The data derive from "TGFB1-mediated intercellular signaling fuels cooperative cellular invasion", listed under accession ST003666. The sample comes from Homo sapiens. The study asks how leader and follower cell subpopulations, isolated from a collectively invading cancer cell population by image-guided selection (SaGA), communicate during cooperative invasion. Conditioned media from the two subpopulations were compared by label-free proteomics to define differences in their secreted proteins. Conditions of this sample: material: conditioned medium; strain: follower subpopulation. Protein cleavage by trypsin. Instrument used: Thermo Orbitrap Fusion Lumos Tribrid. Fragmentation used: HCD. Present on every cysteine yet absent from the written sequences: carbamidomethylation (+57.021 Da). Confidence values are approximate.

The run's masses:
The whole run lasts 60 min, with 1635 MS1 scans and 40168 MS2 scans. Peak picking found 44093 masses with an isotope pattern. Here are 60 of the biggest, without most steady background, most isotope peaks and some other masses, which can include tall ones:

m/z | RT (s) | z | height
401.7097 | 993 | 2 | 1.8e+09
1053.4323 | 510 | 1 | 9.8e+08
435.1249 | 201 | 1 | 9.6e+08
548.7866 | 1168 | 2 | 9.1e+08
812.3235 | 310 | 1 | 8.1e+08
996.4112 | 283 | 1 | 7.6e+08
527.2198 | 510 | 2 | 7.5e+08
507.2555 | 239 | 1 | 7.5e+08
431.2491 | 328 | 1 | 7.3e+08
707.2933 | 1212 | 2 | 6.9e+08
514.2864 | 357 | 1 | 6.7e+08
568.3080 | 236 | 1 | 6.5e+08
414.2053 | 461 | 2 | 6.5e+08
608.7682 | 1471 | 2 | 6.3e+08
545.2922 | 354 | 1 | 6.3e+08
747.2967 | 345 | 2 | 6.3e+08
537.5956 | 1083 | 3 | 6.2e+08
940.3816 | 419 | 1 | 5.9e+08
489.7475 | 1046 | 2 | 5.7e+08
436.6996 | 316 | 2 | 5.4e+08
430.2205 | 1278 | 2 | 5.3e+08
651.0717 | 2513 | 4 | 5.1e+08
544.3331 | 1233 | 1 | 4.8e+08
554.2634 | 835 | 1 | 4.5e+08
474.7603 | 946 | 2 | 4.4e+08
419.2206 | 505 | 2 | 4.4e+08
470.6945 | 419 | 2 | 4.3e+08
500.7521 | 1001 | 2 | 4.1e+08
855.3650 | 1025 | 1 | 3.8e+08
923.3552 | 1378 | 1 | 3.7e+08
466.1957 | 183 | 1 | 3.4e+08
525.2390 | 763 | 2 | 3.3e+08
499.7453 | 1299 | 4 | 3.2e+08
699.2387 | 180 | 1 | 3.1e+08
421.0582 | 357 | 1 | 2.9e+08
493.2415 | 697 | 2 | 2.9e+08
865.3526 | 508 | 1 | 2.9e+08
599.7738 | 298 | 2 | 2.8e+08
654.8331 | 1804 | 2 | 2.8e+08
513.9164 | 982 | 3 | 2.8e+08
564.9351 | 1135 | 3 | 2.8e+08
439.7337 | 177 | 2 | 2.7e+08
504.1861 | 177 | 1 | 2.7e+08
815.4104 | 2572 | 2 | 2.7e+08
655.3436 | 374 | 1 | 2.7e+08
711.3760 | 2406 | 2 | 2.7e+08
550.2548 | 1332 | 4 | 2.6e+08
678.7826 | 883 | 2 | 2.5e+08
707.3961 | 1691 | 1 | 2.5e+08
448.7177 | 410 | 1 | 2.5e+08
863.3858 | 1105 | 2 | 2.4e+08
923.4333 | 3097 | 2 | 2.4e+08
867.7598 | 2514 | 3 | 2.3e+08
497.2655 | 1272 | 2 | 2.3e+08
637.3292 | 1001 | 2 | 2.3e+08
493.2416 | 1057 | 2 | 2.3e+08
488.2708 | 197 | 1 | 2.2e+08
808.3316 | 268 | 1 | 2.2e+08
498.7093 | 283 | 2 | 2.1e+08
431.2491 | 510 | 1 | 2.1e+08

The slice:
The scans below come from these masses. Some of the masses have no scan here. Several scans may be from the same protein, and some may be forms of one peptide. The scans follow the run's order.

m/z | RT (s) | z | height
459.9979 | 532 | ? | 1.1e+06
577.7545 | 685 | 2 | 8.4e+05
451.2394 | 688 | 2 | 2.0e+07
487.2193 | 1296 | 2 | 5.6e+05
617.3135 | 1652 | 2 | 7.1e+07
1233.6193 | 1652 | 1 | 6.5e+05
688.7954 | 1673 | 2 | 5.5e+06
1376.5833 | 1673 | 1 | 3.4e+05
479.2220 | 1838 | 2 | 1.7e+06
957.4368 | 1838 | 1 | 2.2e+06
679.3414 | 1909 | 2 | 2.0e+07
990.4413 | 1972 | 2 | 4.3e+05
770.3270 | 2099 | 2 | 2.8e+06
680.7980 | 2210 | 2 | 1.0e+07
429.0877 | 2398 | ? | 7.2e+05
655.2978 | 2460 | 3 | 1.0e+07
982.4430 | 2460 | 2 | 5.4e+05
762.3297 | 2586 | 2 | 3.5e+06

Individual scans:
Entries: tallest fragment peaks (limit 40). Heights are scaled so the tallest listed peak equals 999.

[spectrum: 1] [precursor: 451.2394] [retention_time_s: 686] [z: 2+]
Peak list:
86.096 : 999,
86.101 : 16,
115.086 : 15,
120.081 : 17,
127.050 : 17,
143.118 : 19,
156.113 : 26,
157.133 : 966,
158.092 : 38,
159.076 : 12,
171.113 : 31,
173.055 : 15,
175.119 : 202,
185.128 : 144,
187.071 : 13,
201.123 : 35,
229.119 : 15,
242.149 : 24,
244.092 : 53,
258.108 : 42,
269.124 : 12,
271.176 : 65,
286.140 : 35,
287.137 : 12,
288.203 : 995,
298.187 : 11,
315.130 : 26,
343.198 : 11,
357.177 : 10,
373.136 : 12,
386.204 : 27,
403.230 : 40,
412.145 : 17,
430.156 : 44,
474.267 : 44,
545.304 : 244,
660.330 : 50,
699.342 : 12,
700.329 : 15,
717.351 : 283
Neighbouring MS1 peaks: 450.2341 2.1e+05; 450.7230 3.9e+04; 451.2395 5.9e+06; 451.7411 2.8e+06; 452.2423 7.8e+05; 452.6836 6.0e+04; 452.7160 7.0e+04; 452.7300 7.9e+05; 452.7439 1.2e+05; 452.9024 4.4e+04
Hits: {"ALGDAADIR": "almost certain"}
From: Metalloproteinase inhibitor 1 (TIMP1, P01033)
Identified fragments: immonium L/I (86.096), int. LG-28 (143.118), a2 (157.133), y1-17 (158.092), int. DA-28 (159.076), int. LG (171.113), int. GD (173.055), y1 (175.119), b2 (185.128), int. DA (187.071), int. DI-28 (201.123), int. DI (229.119), b3 (242.149), int. GDA (244.092), int. DAA (258.108), y2-17 (271.176), int. LGD (286.140), y2 (288.203), int. GDAA (315.130), b4 (357.177), int. DAAD (373.136), y3-17 (386.204), y3 (403.230), y4 (474.267), y5 (545.304), y6 (660.330), y7-18 (699.342), y7-17 (700.329), y7 (717.351)

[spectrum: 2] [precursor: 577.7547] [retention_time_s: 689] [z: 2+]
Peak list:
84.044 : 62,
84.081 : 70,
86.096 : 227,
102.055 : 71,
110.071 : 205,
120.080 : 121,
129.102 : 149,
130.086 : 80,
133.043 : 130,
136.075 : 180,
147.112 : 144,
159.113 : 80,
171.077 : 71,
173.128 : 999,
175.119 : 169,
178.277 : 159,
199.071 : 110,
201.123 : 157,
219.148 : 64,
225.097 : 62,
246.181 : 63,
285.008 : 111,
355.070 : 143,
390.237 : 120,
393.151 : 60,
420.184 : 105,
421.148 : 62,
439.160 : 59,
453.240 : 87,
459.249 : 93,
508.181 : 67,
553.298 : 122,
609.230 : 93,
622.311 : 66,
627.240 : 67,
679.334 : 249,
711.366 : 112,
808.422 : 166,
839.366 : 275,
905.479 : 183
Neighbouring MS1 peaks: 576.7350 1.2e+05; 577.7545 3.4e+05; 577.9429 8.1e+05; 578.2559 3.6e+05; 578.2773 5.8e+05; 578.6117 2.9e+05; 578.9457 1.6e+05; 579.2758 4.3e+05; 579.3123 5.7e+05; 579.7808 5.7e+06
Hits: {"ESVCGYFHR": "almost certain"}
From: Metalloproteinase inhibitor 1 (TIMP1, P01033)
Identified fragments: immonium E-18 (84.044), a1 (102.055), immonium H (110.071), immonium F (120.080), immonium C(cam) (133.043), immonium Y (136.075), y1 (175.119), b2-18 (199.071), y6^2 (420.184), y3 (459.249), y4 (622.311), y5 (679.334), y6 (839.366)

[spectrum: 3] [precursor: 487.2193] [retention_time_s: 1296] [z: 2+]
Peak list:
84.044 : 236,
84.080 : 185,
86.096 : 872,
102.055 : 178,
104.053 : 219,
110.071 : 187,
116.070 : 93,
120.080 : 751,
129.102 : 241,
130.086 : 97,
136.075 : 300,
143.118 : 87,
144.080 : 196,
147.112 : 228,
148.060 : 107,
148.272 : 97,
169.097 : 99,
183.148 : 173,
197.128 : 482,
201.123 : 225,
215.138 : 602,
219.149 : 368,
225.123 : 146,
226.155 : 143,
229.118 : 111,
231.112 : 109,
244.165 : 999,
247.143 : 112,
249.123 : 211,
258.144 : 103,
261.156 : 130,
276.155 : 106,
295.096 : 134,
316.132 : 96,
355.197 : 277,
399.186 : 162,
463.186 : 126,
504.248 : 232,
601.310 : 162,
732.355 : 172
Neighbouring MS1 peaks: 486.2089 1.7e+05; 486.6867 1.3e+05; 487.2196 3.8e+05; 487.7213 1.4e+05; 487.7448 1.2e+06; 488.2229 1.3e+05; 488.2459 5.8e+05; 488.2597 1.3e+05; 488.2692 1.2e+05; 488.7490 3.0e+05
Hits: {"FVYTPAM[+15.9949]E": "more likely than not"}
From: Metalloproteinase inhibitor 1 (TIMP1, P01033), if the peptide is right
Identified fragments: immonium E-18 (84.044), immonium E (102.055), immonium M (104.053), immonium F (120.080), immonium Y (136.075), y1 (148.060), a2 (219.149), b2 (247.143), y2 (295.096), int. PAM[+15.9949] (316.132), y4-64 (399.186), y4 (463.186)

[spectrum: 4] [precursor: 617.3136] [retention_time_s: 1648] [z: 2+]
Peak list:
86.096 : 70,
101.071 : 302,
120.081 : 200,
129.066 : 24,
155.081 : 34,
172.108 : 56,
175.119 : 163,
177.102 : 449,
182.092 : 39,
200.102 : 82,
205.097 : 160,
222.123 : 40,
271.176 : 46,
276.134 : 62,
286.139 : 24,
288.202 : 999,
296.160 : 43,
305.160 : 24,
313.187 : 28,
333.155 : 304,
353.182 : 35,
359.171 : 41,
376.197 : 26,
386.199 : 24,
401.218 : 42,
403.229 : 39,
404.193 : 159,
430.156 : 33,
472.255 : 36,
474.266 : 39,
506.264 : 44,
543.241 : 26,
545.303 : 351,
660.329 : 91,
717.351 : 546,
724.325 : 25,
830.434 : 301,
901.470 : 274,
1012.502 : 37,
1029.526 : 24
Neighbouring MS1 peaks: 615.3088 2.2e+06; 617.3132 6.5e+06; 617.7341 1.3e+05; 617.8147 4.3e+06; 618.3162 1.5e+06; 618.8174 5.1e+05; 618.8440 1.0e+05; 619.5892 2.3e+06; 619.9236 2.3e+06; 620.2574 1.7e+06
Compared with scan 1, this peptide measures about 332.15 Da heavier. Shared peaks include scan 1's y1, y2, y3, y4, y5, y6 and y7.
Hits: {"GFQALGDAADIR": "almost certain"}
From: Metalloproteinase inhibitor 1 (TIMP1, P01033)
Identified fragments: immonium L/I (86.096), immonium Q (101.071), immonium F (120.081), int. QA-28 (172.108), y1 (175.119), a2 (177.102), int. QA (200.102), b2 (205.097), y2-17 (271.176), int. FQ (276.134), int. LGD (286.139), y2 (288.202), a3 (305.160), int. QAL (313.187), b3 (333.155), a4 (376.197), y3-17 (386.199), y3 (403.229), b4 (404.193), y4 (474.266), y10-18^2 (506.264), y5 (545.303), y6 (660.329), y7 (717.351), y8 (830.434), y9 (901.470), y10-17 (1012.502), y10 (1029.526)

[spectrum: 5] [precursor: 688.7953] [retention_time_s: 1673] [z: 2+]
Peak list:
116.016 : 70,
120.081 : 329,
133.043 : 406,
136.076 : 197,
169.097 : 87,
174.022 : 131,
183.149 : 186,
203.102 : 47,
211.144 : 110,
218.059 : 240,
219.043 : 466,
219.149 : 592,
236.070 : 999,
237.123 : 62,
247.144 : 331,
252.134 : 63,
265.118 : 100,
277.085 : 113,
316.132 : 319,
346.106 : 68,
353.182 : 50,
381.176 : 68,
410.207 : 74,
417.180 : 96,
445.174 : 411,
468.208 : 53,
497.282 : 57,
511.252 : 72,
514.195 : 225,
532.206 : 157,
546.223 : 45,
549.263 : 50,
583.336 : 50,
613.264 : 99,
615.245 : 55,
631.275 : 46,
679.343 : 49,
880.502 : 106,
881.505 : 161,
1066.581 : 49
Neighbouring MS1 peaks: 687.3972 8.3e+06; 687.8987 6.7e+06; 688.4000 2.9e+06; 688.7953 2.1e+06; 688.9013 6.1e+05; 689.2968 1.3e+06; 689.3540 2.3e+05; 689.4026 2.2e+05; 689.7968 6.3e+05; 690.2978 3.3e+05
Hits: {"FVYTPAM[+15.9949]ESVCG": "highly likely"}
From: Metalloproteinase inhibitor 1 (TIMP1, P01033)
Identified fragments: immonium F (120.081), immonium C(cam) (133.043), immonium Y (136.076), y2-18 (218.059), a2 (219.149), y2 (236.070), b2 (247.144), int. PAM[+15.9949] (316.132), b3 (410.207), int. TPAM[+15.9949] (417.180), int. PAM[+15.9949]E (445.174), b4 (511.252), int. PAM[+15.9949]ES (532.206), int. PAM[+15.9949]ESV (631.275), b6 (679.343)

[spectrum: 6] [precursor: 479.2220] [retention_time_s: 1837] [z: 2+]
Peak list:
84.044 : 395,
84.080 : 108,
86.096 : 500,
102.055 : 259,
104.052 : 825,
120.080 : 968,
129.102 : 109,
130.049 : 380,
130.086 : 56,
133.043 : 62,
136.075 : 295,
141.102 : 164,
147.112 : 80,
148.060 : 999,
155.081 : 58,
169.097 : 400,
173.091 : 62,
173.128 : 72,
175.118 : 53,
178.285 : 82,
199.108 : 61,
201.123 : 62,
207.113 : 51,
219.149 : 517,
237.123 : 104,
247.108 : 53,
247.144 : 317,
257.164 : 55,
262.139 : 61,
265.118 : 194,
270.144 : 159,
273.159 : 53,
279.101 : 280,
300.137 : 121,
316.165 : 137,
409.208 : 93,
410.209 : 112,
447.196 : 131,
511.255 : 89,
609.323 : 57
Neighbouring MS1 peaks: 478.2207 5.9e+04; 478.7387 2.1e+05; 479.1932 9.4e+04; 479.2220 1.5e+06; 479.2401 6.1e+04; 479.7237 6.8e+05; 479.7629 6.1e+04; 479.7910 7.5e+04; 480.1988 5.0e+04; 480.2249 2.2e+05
Compared with scan 5, this peptide measures about 419.15 Da lighter. The peaks in common include that scan's b2, b3 and b4.
Hits: {"FVYTPAME": "highly likely"}
From: Metalloproteinase inhibitor 1 (TIMP1, P01033)
Identified fragments: immonium E-18 (84.044), immonium E (102.055), immonium M (104.052), immonium F (120.080), y1-18 (130.049), immonium Y (136.075), int. PA-28 (141.102), y1 (148.060), int. PA (169.097), int. TP (199.108), a2 (219.149), int. YT-28 (237.123), int. YT-18 (247.108), b2 (247.144), int. YT (265.118), int. TPA (270.144), y2 (279.101), int. PAM (300.137), b3 (410.209), y4 (447.196), b4 (511.255)

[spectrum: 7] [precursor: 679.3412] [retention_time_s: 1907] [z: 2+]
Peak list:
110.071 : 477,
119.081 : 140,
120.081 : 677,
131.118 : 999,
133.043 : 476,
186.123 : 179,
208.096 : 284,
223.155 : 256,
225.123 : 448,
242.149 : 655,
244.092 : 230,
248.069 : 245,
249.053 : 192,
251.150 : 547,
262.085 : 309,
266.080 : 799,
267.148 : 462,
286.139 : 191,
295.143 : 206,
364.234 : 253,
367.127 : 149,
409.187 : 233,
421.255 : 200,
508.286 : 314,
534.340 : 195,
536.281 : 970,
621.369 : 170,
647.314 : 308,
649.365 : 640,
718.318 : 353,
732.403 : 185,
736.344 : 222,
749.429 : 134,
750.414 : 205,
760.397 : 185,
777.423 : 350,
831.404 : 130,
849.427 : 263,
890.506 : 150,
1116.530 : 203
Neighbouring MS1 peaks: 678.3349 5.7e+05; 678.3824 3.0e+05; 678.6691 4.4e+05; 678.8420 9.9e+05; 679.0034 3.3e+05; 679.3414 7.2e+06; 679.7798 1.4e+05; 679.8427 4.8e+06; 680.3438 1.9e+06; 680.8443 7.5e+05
Hits: {"LQDGLLHITTCS": "almost certain"}
From: Metalloproteinase inhibitor 1 (TIMP1, P01033)
Identified fragments: immonium H (110.071), immonium C(cam) (133.043), b2-17 (225.123), b2 (242.149), y2-18 (248.069), y2 (266.080), int. DGL (286.139), int. LLH (364.234), y3 (367.127), int. GLLH (421.255), y6 (718.318), a7 (749.429), b7-17 (760.397), b7 (777.423), y7 (831.404), b8 (890.506), y10 (1116.530)

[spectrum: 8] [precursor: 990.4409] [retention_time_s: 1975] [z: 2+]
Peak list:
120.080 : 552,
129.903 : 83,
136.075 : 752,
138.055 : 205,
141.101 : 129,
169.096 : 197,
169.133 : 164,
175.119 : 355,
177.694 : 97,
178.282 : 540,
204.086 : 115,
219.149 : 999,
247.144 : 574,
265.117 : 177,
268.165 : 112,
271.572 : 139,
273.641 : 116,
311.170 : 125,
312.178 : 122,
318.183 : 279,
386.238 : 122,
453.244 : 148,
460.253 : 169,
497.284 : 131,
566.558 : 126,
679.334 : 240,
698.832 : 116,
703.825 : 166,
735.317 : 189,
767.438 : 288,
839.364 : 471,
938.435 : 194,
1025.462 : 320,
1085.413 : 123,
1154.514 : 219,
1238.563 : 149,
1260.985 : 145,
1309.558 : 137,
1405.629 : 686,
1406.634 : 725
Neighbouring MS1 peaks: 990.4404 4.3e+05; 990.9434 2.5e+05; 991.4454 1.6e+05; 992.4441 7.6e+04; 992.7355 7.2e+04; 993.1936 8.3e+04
Hits: {"FVYTPAM[+15.9949]ESVCGYFHR": "almost certain"}
From: Metalloproteinase inhibitor 1 (TIMP1, P01033)
Identified fragments: immonium F (120.080), immonium Y (136.075), int. PA-28 (141.101), int. PA (169.096), y1 (175.119), a2 (219.149), b2 (247.144), int. YT (265.117), y2 (312.178), y12^2 (735.317), y6 (839.364), y7 (938.435), y8 (1025.462), y9 (1154.514), y12-64 (1405.629), y12-64 13C (1406.634)

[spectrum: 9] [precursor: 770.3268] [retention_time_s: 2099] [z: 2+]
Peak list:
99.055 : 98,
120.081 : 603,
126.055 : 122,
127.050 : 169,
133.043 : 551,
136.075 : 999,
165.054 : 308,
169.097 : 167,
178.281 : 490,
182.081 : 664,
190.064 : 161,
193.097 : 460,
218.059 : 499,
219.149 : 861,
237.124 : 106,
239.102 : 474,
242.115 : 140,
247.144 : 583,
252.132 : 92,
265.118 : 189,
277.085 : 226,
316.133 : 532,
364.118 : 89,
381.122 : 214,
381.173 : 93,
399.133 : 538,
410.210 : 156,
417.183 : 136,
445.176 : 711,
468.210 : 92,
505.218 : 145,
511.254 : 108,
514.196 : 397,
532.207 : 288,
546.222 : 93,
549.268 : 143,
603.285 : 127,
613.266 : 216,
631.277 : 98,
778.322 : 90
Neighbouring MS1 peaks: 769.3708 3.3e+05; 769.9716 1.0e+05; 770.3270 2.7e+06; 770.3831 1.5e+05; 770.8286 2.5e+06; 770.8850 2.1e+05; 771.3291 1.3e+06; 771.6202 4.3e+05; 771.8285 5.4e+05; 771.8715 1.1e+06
Compared with scan 5, this peptide measures about 163.06 Da heavier. Shared peaks include that scan's b2, b3 and b4. Moved by the same mass: that scan's y2 to 399.133 (y3 here).
Hits: {"FVYTPAM[+15.9949]ESVCGY": "highly likely", "FVYTP[+15.9949]AMESVCGY": "less likely"}
Localization is not certain.
From: Metalloproteinase inhibitor 1 (TIMP1, P01033)
Identified fragments for the first candidate: immonium F (120.081), immonium C(cam) (133.043), immonium Y (136.075), int. PA (169.097), y1 (182.081), int. CG-28 (190.064), int. CG (218.059), a2 (219.149), int. YT-28 (237.124), y2 (239.102), b2 (247.144), int. YT (265.118), int. M[+15.9949]E (277.085), int. PAM[+15.9949] (316.133), int. M[+15.9949]ES (364.118), y3-18 (381.122), y3 (399.133), b3 (410.210), int. PAM[+15.9949]E (445.176), b4 (511.254), int. PAM[+15.9949]ES (532.207), int. PAM[+15.9949]ESV (631.277)

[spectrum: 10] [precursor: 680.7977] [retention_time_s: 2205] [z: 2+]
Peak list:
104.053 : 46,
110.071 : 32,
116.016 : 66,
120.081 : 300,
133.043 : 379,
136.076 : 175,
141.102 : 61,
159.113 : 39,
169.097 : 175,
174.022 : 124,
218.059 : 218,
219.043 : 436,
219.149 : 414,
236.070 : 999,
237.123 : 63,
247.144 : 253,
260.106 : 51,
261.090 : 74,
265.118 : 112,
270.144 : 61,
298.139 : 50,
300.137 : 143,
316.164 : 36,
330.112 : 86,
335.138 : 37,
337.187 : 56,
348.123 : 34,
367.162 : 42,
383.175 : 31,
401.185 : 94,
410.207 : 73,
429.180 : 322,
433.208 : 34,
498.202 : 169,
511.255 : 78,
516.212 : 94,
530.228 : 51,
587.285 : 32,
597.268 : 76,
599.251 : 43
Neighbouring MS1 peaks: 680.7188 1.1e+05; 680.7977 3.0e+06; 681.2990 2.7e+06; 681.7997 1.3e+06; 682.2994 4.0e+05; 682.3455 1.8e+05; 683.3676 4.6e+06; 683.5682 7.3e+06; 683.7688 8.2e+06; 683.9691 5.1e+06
Compared with scan 5, the neutral mass is about 16.00 Da lighter. Recurring here: scan 5's b2, b3, b4 and y2.
Hits: {"FVYTPAMESVCG": "more likely than not"}
From: Metalloproteinase inhibitor 1 (TIMP1, P01033), if the peptide is right
Identified fragments: immonium M (104.053), immonium F (120.081), immonium C(cam) (133.043), immonium Y (136.076), int. PA-28 (141.102), int. PA (169.097), y2-18 (218.059), a2 (219.149), y2 (236.070), int. YT-28 (237.123), b2 (247.144), int. VC (260.106), int. ME (261.090), int. YT (265.118), int. TPA (270.144), int. PAM (300.137), int. MES-18 (330.112), y3 (335.138), int. MES (348.123), int. TPAM (401.185), b3 (410.207), int. PAME (429.180), int. YTPA (433.208), b4 (511.255), int. PAMES (516.212)

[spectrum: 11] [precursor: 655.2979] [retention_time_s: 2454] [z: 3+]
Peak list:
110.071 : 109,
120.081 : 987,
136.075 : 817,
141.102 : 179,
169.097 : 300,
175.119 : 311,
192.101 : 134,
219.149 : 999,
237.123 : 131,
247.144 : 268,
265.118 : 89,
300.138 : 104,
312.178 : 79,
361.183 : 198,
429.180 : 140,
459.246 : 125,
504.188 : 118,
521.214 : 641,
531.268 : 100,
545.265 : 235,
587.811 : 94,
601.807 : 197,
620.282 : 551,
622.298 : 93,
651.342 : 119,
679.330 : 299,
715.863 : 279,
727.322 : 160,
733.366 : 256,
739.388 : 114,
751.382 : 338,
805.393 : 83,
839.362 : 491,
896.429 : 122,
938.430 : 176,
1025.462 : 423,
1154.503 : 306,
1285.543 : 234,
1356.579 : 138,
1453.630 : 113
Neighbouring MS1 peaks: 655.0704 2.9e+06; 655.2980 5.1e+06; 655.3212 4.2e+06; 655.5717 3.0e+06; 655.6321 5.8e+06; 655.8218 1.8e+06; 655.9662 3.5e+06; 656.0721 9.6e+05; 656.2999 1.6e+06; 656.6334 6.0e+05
Relative to scan 8, this peptide measures about 16.00 Da lighter. Recurring here: scan 8's b2, y1, y2, y6, y7, y8 and y9. Shifted by that mass, divided by the ion's charge: scan 8's y12^2 to 727.322.
Hits: {"FVYTPAMESVCGYFHR": "almost certain"}
From: Metalloproteinase inhibitor 1 (TIMP1, P01033)
Identified fragments: immonium H (110.071), immonium F (120.081), immonium Y (136.075), int. PA-28 (141.102), int. PA (169.097), y1 (175.119), a2 (219.149), int. YT-28 (237.123), b2 (247.144), int. YT (265.118), int. PAM (300.138), y2 (312.178), int. PAME (429.180), y3 (459.246), y5 (679.330), y12^2 (727.322), y6 (839.362), y7 (938.430), y8 (1025.462), y9 (1154.503), y11 (1356.579), y12 (1453.630)

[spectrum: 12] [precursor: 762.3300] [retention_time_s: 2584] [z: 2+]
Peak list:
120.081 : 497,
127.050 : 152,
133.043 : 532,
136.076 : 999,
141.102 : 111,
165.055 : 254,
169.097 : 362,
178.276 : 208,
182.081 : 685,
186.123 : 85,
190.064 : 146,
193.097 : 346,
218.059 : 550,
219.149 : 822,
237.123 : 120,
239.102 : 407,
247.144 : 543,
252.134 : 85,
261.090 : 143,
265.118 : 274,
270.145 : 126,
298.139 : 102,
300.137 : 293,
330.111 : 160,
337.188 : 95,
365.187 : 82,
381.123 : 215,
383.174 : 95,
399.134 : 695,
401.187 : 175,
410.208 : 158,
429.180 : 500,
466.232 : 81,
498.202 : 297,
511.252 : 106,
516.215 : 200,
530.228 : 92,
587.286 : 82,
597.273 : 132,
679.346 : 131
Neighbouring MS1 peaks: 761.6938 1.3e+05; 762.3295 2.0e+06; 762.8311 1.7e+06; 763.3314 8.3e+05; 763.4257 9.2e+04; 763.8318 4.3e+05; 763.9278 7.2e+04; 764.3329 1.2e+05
Compared with scan 9, this peptide measures about 15.99 Da lighter. Recurring here: that scan's b2, b3, b4, y1, y2 and y3.
Hits: {"FVYTPAMESVCGY": "almost certain"}
From: Metalloproteinase inhibitor 1 (TIMP1, P01033)
Identified fragments: immonium F (120.081), immonium C(cam) (133.043), immonium Y (136.076), int. PA-28 (141.102), int. PA (169.097), y1 (182.081), int. CG-28 (190.064), int. CG (218.059), a2 (219.149), int. YT-28 (237.123), y2 (239.102), b2 (247.144), int. TPA-18 (252.134), int. ME (261.090), int. YT (265.118), int. TPA (270.145), int. PAM (300.137), y3-18 (381.123), y3 (399.134), int. TPAM (401.187), b3 (410.208), int. PAME (429.180), y4 (498.202), b4 (511.252), int. PAMES (516.215), b6 (679.346)

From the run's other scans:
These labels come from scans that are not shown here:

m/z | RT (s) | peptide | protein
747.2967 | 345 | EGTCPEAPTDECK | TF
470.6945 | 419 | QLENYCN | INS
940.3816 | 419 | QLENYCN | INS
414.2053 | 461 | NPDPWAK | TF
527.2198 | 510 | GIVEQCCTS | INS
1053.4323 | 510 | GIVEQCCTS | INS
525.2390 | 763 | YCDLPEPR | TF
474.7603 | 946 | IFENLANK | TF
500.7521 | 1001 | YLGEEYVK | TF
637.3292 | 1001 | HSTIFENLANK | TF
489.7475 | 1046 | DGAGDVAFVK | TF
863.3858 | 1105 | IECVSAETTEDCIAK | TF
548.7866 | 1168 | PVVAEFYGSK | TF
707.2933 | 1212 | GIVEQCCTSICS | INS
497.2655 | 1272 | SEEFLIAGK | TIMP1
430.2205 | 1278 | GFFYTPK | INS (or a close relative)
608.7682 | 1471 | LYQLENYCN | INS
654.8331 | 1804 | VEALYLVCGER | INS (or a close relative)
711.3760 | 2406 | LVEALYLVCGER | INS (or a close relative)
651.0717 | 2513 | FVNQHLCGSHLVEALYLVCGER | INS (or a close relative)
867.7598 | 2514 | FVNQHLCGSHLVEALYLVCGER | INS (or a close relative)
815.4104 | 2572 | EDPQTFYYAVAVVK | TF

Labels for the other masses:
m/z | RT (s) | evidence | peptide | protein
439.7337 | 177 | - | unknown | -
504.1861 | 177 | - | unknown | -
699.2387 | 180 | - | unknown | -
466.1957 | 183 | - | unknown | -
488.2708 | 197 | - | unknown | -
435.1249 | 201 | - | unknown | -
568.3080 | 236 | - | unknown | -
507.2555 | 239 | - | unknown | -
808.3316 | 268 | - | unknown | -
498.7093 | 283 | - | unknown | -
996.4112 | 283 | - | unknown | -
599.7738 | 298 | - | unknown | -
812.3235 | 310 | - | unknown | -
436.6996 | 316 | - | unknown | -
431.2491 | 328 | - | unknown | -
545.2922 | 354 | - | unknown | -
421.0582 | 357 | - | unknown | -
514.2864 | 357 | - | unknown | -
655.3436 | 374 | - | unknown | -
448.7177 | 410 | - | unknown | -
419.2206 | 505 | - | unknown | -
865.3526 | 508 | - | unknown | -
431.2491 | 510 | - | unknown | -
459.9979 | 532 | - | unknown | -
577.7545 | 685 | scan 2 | ESVCGYFHR | TIMP1
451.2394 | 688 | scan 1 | ALGDAADIR | TIMP1
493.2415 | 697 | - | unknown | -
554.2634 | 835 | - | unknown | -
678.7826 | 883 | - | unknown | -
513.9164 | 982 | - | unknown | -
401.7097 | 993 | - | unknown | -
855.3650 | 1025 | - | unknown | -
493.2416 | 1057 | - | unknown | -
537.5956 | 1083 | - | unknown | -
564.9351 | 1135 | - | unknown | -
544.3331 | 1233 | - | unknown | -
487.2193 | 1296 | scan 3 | FVYTPAM[+15.9949]E (uncertain) | TIMP1, if the peptide is right
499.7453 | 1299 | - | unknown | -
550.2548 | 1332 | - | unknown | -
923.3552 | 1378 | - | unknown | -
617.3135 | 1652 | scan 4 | GFQALGDAADIR | TIMP1
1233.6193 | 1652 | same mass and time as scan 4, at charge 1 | GFQALGDAADIR | TIMP1
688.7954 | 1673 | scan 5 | FVYTPAM[+15.9949]ESVCG | TIMP1
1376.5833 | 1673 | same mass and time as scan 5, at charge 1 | FVYTPAM[+15.9949]ESVCG | TIMP1
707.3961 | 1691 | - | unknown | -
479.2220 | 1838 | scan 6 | FVYTPAME | TIMP1
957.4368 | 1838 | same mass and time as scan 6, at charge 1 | FVYTPAME | TIMP1
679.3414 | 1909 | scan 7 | LQDGLLHITTCS | TIMP1
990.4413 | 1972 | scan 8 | FVYTPAM[+15.9949]ESVCGYFHR | TIMP1
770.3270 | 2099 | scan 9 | FVYTPAM[+15.9949]ESVCGY (site uncertain) | TIMP1
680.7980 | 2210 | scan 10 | FVYTPAMESVCG (uncertain) | TIMP1, if the peptide is right
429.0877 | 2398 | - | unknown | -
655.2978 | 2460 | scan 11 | FVYTPAMESVCGYFHR | TIMP1
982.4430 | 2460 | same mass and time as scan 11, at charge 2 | FVYTPAMESVCGYFHR | TIMP1
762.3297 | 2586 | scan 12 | FVYTPAMESVCGY | TIMP1
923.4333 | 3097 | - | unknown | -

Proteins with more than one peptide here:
- Scans 1, 2, 4, 5, 6, 7, 8, 9, 11 and 12: 8 peptides of Metalloproteinase inhibitor 1 (TIMP1, P01033). These scans cover residues 71-98 and 112-123 of its 207 residues. Scans 3 and 10 may belong here too.